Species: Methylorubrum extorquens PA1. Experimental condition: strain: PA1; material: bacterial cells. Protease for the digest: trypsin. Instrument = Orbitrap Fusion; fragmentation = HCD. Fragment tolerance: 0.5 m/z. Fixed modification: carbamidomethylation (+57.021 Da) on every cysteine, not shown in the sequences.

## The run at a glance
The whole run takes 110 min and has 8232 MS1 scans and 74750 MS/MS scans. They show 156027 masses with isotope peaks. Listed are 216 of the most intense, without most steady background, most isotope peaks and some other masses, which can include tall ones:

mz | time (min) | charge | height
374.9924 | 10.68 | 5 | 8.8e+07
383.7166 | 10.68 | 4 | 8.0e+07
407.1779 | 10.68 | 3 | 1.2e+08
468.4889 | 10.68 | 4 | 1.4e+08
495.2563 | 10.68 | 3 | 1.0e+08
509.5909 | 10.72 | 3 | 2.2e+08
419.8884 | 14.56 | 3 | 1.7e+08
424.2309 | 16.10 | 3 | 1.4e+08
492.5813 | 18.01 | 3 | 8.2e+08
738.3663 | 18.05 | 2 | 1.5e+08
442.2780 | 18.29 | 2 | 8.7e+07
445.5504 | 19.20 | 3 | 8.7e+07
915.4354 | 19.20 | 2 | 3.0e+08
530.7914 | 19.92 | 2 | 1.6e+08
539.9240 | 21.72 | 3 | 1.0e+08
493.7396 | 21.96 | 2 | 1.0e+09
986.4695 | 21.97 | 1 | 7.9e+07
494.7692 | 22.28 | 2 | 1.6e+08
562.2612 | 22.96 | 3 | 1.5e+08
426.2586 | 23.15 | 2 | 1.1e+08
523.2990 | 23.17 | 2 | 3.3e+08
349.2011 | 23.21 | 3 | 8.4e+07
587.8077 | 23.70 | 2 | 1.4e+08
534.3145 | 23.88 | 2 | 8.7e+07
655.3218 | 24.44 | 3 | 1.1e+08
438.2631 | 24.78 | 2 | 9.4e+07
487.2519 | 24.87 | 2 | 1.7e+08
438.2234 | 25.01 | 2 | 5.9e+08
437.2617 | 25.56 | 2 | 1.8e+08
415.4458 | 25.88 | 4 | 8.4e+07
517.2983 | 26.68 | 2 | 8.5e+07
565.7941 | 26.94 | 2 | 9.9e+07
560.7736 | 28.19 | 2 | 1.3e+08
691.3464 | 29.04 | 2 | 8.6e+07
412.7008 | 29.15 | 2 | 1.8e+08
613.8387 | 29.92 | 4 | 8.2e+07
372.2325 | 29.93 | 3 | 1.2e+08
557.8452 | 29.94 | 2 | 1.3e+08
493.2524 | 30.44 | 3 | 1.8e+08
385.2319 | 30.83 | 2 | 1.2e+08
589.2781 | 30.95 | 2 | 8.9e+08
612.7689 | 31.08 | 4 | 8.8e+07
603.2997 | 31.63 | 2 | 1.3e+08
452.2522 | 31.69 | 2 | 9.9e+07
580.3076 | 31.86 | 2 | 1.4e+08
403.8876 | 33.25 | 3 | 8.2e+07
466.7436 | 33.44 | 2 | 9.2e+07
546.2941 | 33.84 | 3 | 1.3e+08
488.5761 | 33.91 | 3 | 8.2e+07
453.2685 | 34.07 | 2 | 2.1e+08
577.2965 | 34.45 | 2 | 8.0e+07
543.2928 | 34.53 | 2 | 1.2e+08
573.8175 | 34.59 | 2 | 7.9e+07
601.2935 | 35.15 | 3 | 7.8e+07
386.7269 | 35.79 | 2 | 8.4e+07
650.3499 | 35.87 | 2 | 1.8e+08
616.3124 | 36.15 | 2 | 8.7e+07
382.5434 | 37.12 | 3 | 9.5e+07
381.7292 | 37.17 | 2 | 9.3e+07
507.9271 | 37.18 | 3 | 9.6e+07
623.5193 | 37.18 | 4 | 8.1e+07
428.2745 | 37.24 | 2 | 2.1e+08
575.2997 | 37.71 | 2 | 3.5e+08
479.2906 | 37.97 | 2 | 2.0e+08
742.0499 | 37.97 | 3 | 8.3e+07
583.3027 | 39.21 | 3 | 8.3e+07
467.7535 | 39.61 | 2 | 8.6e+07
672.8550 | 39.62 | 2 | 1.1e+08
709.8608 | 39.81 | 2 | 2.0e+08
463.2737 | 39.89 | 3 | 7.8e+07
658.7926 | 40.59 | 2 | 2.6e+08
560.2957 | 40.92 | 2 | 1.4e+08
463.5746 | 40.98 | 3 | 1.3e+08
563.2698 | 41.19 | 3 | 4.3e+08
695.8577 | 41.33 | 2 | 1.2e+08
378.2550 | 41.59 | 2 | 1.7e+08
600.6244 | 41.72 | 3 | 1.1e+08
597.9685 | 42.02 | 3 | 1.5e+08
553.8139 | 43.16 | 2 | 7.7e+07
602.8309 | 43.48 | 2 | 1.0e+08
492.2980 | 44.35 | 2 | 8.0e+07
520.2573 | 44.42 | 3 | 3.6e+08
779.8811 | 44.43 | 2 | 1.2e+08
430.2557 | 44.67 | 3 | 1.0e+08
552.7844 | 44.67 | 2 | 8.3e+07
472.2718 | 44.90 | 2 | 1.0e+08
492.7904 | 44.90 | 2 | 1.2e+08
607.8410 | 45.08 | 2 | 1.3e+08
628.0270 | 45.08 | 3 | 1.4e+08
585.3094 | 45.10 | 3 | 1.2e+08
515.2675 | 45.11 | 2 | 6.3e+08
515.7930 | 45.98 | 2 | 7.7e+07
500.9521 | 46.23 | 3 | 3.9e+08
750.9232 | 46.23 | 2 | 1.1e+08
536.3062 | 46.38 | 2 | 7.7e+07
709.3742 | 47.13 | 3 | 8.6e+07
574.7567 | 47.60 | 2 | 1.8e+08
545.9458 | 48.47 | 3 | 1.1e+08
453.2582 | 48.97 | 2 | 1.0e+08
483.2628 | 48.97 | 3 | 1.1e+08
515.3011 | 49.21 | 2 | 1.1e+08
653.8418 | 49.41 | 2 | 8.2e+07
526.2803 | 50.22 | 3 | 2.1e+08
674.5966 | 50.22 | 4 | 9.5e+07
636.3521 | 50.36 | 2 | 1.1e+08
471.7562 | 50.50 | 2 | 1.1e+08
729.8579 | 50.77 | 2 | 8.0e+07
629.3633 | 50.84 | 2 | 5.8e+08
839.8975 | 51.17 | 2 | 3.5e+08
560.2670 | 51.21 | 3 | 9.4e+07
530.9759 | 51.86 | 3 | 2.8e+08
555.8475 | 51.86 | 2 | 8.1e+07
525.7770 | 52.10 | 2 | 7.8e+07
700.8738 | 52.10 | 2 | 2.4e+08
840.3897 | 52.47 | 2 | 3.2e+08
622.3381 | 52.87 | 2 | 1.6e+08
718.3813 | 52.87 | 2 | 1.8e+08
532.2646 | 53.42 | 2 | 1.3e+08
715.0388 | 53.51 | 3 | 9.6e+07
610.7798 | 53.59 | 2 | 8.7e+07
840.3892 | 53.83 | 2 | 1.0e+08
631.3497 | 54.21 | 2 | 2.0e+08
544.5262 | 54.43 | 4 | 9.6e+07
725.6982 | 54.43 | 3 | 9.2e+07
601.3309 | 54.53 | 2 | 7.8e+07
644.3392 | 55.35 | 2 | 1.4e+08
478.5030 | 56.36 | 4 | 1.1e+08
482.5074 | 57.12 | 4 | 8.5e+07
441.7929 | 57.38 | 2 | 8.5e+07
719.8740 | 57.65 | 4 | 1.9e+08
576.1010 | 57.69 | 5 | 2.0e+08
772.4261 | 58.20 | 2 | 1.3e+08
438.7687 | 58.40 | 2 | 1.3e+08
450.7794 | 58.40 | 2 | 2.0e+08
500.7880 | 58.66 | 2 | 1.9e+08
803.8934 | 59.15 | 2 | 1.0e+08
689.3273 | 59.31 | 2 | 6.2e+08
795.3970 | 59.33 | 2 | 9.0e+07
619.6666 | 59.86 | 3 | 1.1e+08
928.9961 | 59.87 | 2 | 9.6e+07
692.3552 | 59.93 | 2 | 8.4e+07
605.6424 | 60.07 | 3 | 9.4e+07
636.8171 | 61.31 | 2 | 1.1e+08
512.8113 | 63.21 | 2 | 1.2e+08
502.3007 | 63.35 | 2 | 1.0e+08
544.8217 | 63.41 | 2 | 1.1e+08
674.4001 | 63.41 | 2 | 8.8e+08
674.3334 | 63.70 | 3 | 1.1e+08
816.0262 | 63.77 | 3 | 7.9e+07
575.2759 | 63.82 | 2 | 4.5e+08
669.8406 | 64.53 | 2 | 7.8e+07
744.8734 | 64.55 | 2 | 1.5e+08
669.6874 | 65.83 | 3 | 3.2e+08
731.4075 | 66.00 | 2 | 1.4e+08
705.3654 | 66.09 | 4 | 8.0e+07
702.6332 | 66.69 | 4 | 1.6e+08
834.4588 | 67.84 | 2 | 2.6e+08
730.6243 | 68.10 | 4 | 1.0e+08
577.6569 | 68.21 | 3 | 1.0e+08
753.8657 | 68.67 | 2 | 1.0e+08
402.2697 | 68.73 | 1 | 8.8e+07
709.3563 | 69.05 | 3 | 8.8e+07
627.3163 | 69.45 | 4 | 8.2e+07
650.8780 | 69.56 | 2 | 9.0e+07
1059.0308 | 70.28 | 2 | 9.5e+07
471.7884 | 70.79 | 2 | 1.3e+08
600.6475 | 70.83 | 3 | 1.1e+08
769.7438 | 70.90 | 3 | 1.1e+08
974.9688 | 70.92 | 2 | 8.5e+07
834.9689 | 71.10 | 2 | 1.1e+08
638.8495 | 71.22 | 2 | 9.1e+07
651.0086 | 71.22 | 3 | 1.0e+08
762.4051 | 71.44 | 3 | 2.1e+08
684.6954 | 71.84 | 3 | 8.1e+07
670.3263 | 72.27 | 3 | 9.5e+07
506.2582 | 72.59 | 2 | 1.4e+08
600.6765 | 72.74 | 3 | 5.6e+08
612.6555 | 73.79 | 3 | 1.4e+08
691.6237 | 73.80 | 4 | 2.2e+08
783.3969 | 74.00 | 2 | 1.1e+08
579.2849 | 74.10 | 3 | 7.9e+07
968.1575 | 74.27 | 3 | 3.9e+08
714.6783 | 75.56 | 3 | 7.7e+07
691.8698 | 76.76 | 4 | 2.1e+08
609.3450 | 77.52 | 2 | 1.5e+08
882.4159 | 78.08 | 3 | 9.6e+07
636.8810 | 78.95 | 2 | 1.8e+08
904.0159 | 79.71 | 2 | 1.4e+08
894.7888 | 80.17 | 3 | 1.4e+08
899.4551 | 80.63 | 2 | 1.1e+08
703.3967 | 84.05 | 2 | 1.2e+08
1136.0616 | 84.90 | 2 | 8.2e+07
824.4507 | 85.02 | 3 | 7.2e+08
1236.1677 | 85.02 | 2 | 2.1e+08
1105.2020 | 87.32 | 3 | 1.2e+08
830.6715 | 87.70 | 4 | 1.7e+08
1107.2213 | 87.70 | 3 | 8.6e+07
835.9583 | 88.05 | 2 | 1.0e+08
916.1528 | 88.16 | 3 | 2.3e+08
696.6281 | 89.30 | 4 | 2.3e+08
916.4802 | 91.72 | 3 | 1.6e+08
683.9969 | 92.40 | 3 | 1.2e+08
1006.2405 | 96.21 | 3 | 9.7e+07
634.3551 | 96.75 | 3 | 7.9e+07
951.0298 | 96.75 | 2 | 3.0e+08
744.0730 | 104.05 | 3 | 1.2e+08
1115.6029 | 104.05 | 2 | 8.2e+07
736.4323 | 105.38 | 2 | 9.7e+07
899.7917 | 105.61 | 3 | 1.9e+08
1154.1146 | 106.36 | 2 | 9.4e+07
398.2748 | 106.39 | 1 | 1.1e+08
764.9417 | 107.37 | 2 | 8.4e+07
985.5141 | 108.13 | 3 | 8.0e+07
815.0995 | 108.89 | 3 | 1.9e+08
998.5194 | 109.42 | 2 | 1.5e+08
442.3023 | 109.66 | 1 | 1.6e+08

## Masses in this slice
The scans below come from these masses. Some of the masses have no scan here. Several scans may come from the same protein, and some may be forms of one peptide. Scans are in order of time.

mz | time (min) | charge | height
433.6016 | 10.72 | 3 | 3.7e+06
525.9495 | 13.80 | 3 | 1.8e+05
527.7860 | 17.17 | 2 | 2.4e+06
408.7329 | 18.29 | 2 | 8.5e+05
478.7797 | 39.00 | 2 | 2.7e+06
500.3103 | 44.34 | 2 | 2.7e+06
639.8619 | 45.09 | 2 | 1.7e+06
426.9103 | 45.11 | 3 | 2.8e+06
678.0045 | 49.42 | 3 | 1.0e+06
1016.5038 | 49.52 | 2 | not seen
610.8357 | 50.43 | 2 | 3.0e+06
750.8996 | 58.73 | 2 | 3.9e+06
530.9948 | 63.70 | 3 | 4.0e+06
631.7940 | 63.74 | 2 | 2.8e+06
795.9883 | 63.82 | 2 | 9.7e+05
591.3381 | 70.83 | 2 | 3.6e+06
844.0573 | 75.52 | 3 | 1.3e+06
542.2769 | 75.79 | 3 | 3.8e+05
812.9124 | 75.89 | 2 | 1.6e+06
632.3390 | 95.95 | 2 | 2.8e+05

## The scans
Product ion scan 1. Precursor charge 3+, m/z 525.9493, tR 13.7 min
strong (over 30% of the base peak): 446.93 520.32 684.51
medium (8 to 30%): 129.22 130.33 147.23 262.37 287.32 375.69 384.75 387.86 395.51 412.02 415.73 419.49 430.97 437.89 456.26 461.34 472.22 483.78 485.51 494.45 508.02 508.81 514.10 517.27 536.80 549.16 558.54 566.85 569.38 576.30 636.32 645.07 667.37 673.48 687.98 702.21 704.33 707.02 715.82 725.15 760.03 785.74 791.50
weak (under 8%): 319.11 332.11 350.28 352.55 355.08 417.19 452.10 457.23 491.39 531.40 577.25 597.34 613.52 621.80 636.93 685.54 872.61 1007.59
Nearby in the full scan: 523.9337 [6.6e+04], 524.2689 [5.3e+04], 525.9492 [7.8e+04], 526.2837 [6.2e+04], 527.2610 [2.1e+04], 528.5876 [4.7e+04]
What it could be:
  RVVTIDTSKDENAK (99%)
Annotated peaks:
mz,ion
147.23,y(1)
332.11,y(3)
437.89,y(8)-H2O^2+
446.93,y(8)^2+
456.26,b(4)
461.34,y(4)
520.32,p-H2O^3+
558.54,b(10)^2+
569.38,b(5)
576.30,y(5)
577.25,y(5) isotope
684.51,b(6)
685.54,b(6) isotope
704.33,y(6)
791.50,y(7)
872.61,b(8)
1007.59,y(9)

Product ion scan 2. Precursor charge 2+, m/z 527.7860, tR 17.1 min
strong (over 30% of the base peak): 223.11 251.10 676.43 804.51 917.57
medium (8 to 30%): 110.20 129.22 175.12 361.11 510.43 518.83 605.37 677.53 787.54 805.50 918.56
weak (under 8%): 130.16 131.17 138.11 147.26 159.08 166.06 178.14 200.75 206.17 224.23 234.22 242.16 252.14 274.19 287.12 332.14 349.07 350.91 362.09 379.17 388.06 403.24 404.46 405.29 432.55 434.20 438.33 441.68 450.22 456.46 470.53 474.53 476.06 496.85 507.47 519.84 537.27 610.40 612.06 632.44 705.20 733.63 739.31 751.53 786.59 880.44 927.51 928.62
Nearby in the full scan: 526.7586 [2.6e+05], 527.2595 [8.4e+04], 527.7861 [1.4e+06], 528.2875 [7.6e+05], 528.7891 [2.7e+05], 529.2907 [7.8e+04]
What it could be:
  HLQASLTER (99%)
Annotated peaks:
mz,ion
175.12,y(1)
223.11,a(2)
251.10,b(2)
287.12,y(2)-NH3
361.11,b(3)-H2O
362.09,b(3)-H2O isotope
379.17,b(3)
405.29,y(3)
450.22,b(4)
518.83,p-H2O^2+
537.27,b(5)
605.37,y(5)
632.44,b(6)-H2O
676.43,y(6)
677.53,y(6) isotope
751.53,b(7)
804.51,y(7)
805.50,y(7) isotope
880.44,b(8)
917.57,y(8)
918.56,y(8) isotope

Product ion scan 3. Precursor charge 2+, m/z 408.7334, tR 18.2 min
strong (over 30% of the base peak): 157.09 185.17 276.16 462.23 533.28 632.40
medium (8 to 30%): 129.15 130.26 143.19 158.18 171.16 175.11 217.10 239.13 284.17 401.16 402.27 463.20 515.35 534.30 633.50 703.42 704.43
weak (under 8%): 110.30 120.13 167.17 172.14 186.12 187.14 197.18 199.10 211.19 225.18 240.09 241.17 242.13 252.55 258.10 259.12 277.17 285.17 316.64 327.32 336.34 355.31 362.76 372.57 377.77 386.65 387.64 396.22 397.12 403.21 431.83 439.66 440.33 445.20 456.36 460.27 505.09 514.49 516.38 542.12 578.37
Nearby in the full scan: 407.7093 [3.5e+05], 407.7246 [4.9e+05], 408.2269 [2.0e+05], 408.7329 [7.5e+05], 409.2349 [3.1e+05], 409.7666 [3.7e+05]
What it could be:
  LAVAGETR (99%)
Annotated peaks:
mz,ion
157.09,a(2)
167.17,b(2)-H2O
175.11,y(1)
185.17,b(2)
259.12,y(2)-NH3
276.16,y(2)
284.17,b(3)
355.31,b(4)
445.20,y(4)-NH3
462.23,y(4)
463.20,y(4) isotope
515.35,y(5)-H2O
533.28,y(5)
534.30,y(5) isotope
632.40,y(6)
633.50,y(6) isotope
703.42,y(7)
704.43,y(7) isotope

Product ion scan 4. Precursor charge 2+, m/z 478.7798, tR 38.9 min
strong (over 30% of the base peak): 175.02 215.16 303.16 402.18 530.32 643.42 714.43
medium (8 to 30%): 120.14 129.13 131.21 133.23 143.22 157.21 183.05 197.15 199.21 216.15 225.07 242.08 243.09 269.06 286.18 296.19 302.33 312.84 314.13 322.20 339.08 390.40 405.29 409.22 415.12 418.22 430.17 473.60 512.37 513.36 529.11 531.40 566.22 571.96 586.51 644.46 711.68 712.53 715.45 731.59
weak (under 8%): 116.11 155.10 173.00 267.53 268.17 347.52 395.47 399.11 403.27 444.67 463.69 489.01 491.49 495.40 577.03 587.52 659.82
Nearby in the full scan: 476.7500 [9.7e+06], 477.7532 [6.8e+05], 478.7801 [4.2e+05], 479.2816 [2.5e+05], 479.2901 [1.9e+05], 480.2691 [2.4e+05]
What it could be:
  ELALQVQR (99%)
Annotated peaks:
mz,ion
175.02,y(1)
215.16,a(2)
225.07,b(2)-H2O
243.09,b(2)
286.18,a(3)
296.19,b(3)-H2O
303.16,y(2)
314.13,b(3)
322.20,y(5)^2+
402.18,y(3)
403.27,y(3) isotope
409.22,b(4)-H2O
530.32,y(4)
531.40,y(4) isotope
643.42,y(5)
644.46,y(5) isotope
714.43,y(6)
715.45,y(6) isotope

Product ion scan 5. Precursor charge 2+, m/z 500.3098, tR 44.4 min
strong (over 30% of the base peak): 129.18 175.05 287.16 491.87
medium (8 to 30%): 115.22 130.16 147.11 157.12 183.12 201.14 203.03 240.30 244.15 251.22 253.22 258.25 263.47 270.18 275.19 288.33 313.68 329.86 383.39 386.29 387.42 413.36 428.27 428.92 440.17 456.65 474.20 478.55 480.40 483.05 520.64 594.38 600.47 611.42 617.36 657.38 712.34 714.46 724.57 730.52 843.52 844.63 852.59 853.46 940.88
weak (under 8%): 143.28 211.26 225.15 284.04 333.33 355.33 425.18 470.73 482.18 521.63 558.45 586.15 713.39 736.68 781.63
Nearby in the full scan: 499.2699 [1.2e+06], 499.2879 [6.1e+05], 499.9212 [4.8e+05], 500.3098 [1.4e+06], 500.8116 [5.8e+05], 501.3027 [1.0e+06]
What it could be:
  RLLPMLTR (99%)
Annotated peaks:
mz,ion
129.18,a(1)
157.12,y(1)-H2O
175.05,y(1)
253.22,b(2)-NH3
258.25,y(2)-H2O
270.18,b(2)
355.33,a(3)
383.39,b(3)
480.40,b(4)
594.38,b(5)-NH3
611.42,b(5)
617.36,y(5)
724.57,b(6)
730.52,y(6)
843.52,y(7)
844.63,y(7) isotope

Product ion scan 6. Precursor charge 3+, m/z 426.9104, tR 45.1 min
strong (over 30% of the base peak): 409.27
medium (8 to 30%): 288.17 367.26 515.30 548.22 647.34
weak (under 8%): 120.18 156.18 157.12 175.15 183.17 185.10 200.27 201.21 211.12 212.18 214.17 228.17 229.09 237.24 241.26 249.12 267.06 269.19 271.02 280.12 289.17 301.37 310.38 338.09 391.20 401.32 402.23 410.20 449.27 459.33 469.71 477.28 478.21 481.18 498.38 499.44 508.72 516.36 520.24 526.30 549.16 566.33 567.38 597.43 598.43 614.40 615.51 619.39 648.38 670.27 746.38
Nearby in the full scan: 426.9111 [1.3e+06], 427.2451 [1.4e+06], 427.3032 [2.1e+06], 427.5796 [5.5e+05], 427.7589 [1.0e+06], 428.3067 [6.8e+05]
What it could be:
  EVEHAVVNILR (99%)
Annotated peaks:
mz,ion
175.15,y(1)
211.12,b(2)-H2O
288.17,y(2)
401.32,y(3)
402.23,y(3) isotope
477.28,b(4)-H2O
478.21,b(4)-H2O isotope
498.38,y(4)-NH3
499.44,y(4)-NH3 isotope
515.30,y(4)
516.36,y(4) isotope
526.30,y(9)^2+
548.22,b(5)-H2O
549.16,b(5)-H2O isotope
614.40,y(5)
615.51,y(5) isotope
647.34,b(6)-H2O
648.38,b(6)-H2O isotope

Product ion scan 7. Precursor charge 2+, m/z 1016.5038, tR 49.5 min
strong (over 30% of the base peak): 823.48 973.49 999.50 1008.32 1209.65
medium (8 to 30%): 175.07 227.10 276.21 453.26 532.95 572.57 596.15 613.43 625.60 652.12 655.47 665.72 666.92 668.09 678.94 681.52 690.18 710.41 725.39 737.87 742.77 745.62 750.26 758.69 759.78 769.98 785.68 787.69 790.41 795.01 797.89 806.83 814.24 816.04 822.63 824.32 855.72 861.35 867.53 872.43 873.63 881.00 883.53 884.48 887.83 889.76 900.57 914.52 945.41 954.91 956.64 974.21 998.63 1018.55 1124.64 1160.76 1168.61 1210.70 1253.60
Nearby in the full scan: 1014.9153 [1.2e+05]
What it could be:
  SRIPVPEEVSDPAYETSR (90%)
Annotated peaks:
mz,ion
175.07,y(1)
227.10,b(2)-NH3
655.47,y(5)
823.48,y(7)
824.32,y(7) isotope
973.49,y(17)^2+
1008.32,p-NH3^2+
1124.64,y(10)
1209.65,b(11)
1210.70,b(11) isotope
1253.60,y(11)

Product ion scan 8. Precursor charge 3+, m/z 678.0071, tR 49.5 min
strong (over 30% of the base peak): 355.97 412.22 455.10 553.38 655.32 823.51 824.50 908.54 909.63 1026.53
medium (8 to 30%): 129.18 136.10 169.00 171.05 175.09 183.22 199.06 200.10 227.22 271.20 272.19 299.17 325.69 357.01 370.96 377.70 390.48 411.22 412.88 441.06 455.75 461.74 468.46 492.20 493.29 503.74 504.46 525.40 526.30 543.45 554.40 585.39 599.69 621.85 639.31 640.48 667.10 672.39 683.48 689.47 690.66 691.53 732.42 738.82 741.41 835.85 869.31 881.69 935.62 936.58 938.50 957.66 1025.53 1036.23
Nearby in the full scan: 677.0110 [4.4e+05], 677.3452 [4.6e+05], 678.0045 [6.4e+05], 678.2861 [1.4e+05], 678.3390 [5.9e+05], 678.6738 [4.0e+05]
The same neutral mass as scan 7, at another charge and at about the same time. The peaks in common include that scan's y(1), y(5) and y(7).
What it could be:
  SRIPVPEEVSDPAYETSR (99%)
Annotated peaks:
mz,ion
136.10,immonium Y
175.09,y(1)
227.22,b(2)-NH3
390.48,b(7)^2+
412.22,y(7)^2+
455.10,b(8)^2+
492.20,y(4)
504.46,b(9)^2+ or y(9)-H2O^2+
525.40,a(5)
553.38,b(5)
554.40,b(5) isotope
655.32,y(5)
672.39,p-H2O^3+
689.47,b(13)^2+
823.51,y(7)
908.54,b(8)
909.63,b(8) isotope
938.50,y(8)
1025.53,y(9)

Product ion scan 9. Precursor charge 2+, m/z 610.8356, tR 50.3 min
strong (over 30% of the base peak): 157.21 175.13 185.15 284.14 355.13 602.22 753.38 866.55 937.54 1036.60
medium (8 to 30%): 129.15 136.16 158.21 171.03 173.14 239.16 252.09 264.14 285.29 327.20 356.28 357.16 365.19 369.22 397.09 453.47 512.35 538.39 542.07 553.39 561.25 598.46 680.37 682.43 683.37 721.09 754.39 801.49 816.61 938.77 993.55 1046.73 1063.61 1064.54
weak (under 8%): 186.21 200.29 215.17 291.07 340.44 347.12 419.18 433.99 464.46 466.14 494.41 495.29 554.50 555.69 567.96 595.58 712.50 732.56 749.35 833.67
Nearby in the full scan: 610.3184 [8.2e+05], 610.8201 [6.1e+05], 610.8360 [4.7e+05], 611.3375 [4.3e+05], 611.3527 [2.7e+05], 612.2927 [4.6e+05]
What it could be:
  AIVALAESYQR (99%)
Annotated peaks:
mz,ion
136.16,immonium Y
157.21,a(2)
175.13,y(1)
185.15,b(2)
284.14,b(3)
327.20,a(4)
355.13,b(4)
356.28,b(4) isotope
433.99,y(7)^2+
466.14,y(3)
553.39,y(4)
554.50,y(4) isotope
602.22,p-H2O^2+
682.43,y(5)
683.37,y(5) isotope
753.38,y(6)
754.39,y(6) isotope
866.55,y(7)
937.54,y(8)
1036.60,y(9)
1046.73,b(10)

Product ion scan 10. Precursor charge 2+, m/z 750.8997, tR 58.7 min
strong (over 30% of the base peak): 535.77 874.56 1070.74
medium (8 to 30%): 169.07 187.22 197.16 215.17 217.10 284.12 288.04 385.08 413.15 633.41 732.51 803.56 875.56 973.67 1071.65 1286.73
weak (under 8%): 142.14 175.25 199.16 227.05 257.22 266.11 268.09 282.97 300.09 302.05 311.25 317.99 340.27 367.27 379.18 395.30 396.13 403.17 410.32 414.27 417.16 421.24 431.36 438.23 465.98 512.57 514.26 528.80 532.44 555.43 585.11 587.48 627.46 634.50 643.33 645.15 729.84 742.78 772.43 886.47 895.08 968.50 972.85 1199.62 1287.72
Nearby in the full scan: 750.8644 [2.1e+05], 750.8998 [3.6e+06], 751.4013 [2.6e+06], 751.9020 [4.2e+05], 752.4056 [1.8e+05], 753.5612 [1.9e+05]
What it could be:
  LTSEPVAAVTDEIR (99%)
Annotated peaks:
mz,ion
175.25,y(1)
187.22,a(2)
197.16,b(2)-H2O
215.17,b(2)
284.12,b(3)-H2O
413.15,b(4)-H2O
431.36,b(4)
532.44,y(4)
535.77,y(10)^2+
627.46,b(6)
633.41,y(5)
634.50,y(5) isotope
732.51,y(6)
803.56,y(7)
874.56,y(8)
875.56,y(8) isotope
973.67,y(9)
1070.74,y(10)
1071.65,y(10) isotope
1286.73,y(12)
1287.72,y(12) isotope

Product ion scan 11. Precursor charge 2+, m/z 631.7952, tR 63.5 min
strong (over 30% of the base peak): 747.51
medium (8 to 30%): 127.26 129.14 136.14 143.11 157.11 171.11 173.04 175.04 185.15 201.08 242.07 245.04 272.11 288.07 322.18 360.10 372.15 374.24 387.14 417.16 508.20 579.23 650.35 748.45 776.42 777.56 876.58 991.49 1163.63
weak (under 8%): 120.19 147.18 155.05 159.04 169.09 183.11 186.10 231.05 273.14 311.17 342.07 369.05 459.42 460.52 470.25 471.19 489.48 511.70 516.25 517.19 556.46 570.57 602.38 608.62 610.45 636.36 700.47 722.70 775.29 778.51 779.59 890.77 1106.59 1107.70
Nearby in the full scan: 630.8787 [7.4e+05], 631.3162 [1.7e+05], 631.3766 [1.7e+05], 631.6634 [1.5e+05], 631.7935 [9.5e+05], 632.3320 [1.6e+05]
What it could be:
  VGDDEPAAWFR (99%)
Annotated peaks:
mz,ion
120.19,immonium F
129.14,a(2)
157.11,b(2)
159.04,immonium W
175.04,y(1)
272.11,b(3)
322.18,y(2)
369.05,b(4)-H2O
374.24,y(6)^2+
387.14,b(4)
508.20,y(3)
516.25,b(5)
579.23,y(4)
650.35,y(5)
747.51,y(6)
748.45,y(6) isotope
876.58,y(7)
991.49,y(8)
1106.59,y(9)
1163.63,y(10)

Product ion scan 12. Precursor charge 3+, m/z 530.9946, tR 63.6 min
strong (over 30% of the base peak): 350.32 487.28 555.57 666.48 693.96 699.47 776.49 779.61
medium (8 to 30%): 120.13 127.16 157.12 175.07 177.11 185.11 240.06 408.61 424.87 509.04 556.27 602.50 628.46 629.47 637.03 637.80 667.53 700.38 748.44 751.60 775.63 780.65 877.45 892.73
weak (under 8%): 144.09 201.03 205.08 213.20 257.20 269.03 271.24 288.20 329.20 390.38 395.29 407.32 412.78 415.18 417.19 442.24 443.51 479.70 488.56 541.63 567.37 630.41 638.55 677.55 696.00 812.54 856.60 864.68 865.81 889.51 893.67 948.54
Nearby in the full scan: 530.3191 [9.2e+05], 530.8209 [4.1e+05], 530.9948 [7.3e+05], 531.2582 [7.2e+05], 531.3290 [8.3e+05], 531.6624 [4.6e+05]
What it could be:
  TVRPLVILPDAQLR (99%)
Annotated peaks:
mz,ion
157.12,y(1)-H2O
175.07,y(1)
271.24,y(2)-NH3
288.20,y(2)
350.32,y(6)^2+
390.38,b(7)^2+
487.28,y(4)
567.37,b(5)
602.50,y(5)
638.55,a(6)
666.48,b(6)
667.53,b(6) isotope
696.00,y(12)^2+
699.47,y(6)
700.38,y(6) isotope
779.61,b(7)
780.65,b(7) isotope
812.54,y(7)
892.73,b(8)
893.67,b(8) isotope

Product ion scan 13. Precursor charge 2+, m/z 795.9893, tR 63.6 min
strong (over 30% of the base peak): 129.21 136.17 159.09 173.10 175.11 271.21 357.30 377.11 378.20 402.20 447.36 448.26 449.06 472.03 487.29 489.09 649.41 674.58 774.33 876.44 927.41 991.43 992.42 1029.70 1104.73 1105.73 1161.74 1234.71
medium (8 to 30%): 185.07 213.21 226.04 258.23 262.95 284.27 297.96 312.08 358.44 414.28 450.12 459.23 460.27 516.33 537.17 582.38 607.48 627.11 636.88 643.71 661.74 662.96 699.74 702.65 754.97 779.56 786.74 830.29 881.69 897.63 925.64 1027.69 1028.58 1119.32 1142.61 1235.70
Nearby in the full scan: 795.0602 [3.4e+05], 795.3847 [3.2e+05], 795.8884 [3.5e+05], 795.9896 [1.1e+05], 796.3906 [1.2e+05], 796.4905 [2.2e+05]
The same neutral mass as scan 12, at another charge and at about the same time. Recurring here: that scan's b(7), y(1) and y(4).
What it could be:
  TVRPLVILPDAQLR (90%)
Annotated peaks:
mz,ion
173.10,a(2)
175.11,y(1)
357.30,b(3)
358.44,b(3) isotope
487.29,y(4)
649.41,b(6)-NH3
779.56,b(7)
925.64,y(8)
1104.73,b(10)
1105.73,b(10) isotope
1234.71,y(11)
1235.70,y(11) isotope

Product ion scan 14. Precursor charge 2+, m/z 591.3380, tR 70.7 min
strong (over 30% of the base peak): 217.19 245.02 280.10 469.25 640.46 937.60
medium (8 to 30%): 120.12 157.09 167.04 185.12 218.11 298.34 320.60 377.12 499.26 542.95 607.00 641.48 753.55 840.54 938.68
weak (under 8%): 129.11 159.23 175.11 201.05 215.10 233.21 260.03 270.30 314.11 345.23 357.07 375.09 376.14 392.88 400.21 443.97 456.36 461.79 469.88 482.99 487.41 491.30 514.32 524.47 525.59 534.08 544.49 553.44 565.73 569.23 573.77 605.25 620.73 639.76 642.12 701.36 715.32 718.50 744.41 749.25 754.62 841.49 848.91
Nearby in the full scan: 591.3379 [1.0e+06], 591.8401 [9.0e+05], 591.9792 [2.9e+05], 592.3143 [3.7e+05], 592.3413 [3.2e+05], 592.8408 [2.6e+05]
What it could be:
  PFPSLPSPLAR (99%)
Annotated peaks:
mz,ion
120.12,immonium F
157.09,y(1)-H2O
175.11,y(1)
217.19,a(2)
245.02,b(2)
320.60,y(6)^2+
456.36,y(4)
469.25,y(9)^2+
514.32,a(5)
542.95,y(10)^2+
640.46,y(6)
641.48,y(6) isotope
753.55,y(7)
754.62,y(7) isotope
840.54,y(8)
841.49,y(8) isotope
937.60,y(9)
938.68,y(9) isotope

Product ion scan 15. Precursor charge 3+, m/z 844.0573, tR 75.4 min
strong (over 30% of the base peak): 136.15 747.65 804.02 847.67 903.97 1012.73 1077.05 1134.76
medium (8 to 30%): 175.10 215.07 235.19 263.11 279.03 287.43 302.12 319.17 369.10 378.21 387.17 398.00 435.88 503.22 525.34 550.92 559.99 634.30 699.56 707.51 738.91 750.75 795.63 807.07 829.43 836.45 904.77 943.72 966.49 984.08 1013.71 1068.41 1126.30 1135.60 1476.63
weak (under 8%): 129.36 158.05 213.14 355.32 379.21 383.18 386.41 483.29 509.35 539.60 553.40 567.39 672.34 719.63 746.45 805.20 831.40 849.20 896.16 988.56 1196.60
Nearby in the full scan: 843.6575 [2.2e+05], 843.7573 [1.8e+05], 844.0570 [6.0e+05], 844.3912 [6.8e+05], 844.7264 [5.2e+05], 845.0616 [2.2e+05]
What it could be:
  VYDEGCLSIPEFYGEVERPDR (99%)
Annotated peaks:
mz,ion
136.15,immonium Y
158.05,y(1)-NH3
175.10,y(1)
235.19,a(2)
263.11,b(2)
369.10,y(3)-H2O
378.21,b(3)
386.41,y(6)^2+
387.17,y(3)
525.34,y(4)-H2O
634.30,y(10)^2+
672.34,y(5)
747.65,y(12)^2+
804.02,y(13)^2+
807.07,b(14)-H2O^2+
847.67,y(14)^2+
903.97,y(15)^2+
984.08,y(16)^2+
1012.73,y(17)^2+
1077.05,y(18)^2+
1134.76,y(19)^2+
1476.63,y(12)-NH3

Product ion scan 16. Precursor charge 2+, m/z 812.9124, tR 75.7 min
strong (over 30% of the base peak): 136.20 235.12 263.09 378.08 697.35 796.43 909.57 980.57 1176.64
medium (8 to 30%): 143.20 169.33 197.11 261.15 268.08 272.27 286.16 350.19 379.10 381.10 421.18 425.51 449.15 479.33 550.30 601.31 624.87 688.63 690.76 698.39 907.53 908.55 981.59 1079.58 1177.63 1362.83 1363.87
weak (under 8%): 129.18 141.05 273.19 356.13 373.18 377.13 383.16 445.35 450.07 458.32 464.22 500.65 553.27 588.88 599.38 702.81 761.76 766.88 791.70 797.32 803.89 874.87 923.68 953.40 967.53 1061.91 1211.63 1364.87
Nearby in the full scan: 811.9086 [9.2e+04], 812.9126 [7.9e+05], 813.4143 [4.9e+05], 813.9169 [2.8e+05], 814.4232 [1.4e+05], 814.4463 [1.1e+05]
What it could be:
  YVDAPVAIVFCNTR (99%)
Annotated peaks:
mz,ion
235.12,a(2)
263.09,b(2)
350.19,a(3)
373.18,y(3)-NH3
378.08,b(3)
379.10,b(3) isotope
421.18,a(4)
449.15,b(4)
450.07,b(4) isotope
550.30,y(4)
588.88,y(10)^2+
697.35,y(5)
796.43,y(6)
797.32,y(6) isotope
803.89,p-H2O^2+
909.57,y(7)
980.57,y(8)
981.59,y(8) isotope
1079.58,y(9)
1176.64,y(10)
1177.63,y(10) isotope
1362.83,y(12)
1363.87,y(12) isotope

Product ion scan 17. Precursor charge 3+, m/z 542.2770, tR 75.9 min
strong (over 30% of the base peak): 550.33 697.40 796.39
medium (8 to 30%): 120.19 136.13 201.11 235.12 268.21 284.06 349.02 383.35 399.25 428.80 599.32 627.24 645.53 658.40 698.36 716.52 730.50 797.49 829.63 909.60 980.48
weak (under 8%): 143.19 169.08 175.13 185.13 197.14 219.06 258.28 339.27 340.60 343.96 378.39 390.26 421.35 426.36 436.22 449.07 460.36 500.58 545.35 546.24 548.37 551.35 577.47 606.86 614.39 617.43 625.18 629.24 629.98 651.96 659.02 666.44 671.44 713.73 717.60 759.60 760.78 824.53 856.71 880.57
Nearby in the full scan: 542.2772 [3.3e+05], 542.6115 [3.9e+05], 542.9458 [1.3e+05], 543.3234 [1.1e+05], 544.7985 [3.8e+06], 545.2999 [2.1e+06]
Same neutral mass as scan 16, at another charge and at about the same time. Shared peaks include scan 16's b(3), y(4), y(5), y(6), y(7) and y(8).
What it could be:
  YVDAPVAIVFCNTR (99%)
Annotated peaks:
mz,ion
120.19,immonium F
136.13,immonium Y
175.13,y(1)
235.12,a(2)
258.28,y(2)-H2O
378.39,b(3)
390.26,y(3)
550.33,y(4)
551.35,y(4) isotope
645.53,b(6)
697.40,y(5)
698.36,y(5) isotope
716.52,b(7)
717.60,b(7) isotope
796.39,y(6)
797.49,y(6) isotope
829.63,b(8)
909.60,y(7)
980.48,y(8)

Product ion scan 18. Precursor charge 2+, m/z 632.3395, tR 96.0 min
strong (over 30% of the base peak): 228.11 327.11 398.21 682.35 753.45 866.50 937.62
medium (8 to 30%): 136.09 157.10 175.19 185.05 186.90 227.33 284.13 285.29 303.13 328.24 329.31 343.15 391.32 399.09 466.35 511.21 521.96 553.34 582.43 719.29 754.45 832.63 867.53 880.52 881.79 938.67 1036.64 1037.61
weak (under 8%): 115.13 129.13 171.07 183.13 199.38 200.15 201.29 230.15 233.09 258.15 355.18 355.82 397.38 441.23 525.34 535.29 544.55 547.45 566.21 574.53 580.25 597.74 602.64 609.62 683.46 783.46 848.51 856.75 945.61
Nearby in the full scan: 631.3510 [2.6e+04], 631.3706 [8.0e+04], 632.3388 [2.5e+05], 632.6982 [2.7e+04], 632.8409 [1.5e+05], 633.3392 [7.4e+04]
Against scan 9, this peptide measures about 43.01 Da heavier. Recurring here: scan 9's y(1), y(3), y(4), y(5), y(6), y(7), y(8) and y(9). Moved by the same mass: scan 9's b(2) to 228.11, b(3) to 327.11, b(4) to 398.21.
What it could be:
  [Carbamyl]-AIVALAESYQR (90%)
Annotated peaks:
mz,ion
115.13,b(1)
136.09,immonium Y
157.10,y(1)-H2O
175.19,y(1)
228.11,b(2)
303.13,y(2)
327.11,b(3)
398.21,b(4)
399.09,b(4) isotope
466.35,y(3)
535.29,y(4)-H2O
553.34,y(4)
582.43,b(6)
682.35,y(5)
753.45,y(6)
754.45,y(6) isotope
848.51,y(7)-H2O
866.50,y(7)
867.53,y(7) isotope
937.62,y(8)
938.67,y(8) isotope
1036.64,y(9)
1037.61,y(9) isotope

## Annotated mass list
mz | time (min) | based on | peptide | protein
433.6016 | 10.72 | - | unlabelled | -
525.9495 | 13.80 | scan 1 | RVVTIDTSKDENAK | def
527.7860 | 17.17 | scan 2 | HLQASLTER | Putative ATP-independent RNA helicase, DEAD/DEAH-box family protein (A0A2N9AJF3)
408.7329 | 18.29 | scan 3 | LAVAGETR | Putative ATP-independent RNA helicase, DEAD/DEAH-box family protein (A0A2N9AJF3)
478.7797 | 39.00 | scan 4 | ELALQVQR | Putative ATP-independent RNA helicase, DEAD/DEAH-box family protein (A0A2N9AJF3)
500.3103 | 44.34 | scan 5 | RLLPMLTR | Putative ATP-independent RNA helicase, DEAD/DEAH-box family protein (A0A2N9AJF3)
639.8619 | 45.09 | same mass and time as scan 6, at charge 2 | EVEHAVVNILR | Putative ATP-independent RNA helicase, DEAD/DEAH-box family protein (A0A2N9AJF3)
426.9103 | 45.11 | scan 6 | EVEHAVVNILR | Putative ATP-independent RNA helicase, DEAD/DEAH-box family protein (A0A2N9AJF3)
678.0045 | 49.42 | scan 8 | SRIPVPEEVSDPAYETSR | Putative ATP-independent RNA helicase, DEAD/DEAH-box family protein (A0A2N9AJF3)
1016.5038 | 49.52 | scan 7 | SRIPVPEEVSDPAYETSR | Putative ATP-independent RNA helicase, DEAD/DEAH-box family protein (A0A2N9AJF3)
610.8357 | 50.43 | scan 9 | AIVALAESYQR | Putative ATP-independent RNA helicase, DEAD/DEAH-box family protein (A0A2N9AJF3)
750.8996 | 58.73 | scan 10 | LTSEPVAAVTDEIR | def
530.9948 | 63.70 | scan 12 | TVRPLVILPDAQLR | def
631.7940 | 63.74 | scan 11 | VGDDEPAAWFR | Putative ATP-independent RNA helicase, DEAD/DEAH-box family protein (A0A2N9AJF3)
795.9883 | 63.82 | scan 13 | TVRPLVILPDAQLR | def
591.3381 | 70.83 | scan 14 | PFPSLPSPLAR | Putative ATP-independent RNA helicase, DEAD/DEAH-box family protein (A0A2N9AJF3)
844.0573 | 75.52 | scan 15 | VYDEGCLSIPEFYGEVERPDR | def
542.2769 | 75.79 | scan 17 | YVDAPVAIVFCNTR | Putative ATP-independent RNA helicase, DEAD/DEAH-box family protein (A0A2N9AJF3)
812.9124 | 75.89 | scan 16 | YVDAPVAIVFCNTR | Putative ATP-independent RNA helicase, DEAD/DEAH-box family protein (A0A2N9AJF3)
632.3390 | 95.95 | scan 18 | [Carbamyl]-AIVALAESYQR | Putative ATP-independent RNA helicase, DEAD/DEAH-box family protein (A0A2N9AJF3)

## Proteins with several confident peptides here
- Scans 1, 10, 12, 13 and 15: 4 peptides of Peptide deformylase (def, B7KVW5, Methylorubrum extorquens). These scans cover residues 2-29, 57-70 and 89-109 of its 171 residues.
- Scans 2, 3, 4, 5, 6, 7, 8, 9, 11, 14, 16, 17 and 18: 10 peptides of Putative ATP-independent RNA helicase, DEAD/DEAH-box family protein (TK0001_0872, A0A2N9AJF3, Methylorubrum extorquens). These scans cover residues 2-12, 83-90, 190-200, 205-212, 228-252, 257-265, 428-445, 460-470 and 483-490 of its 568 residues.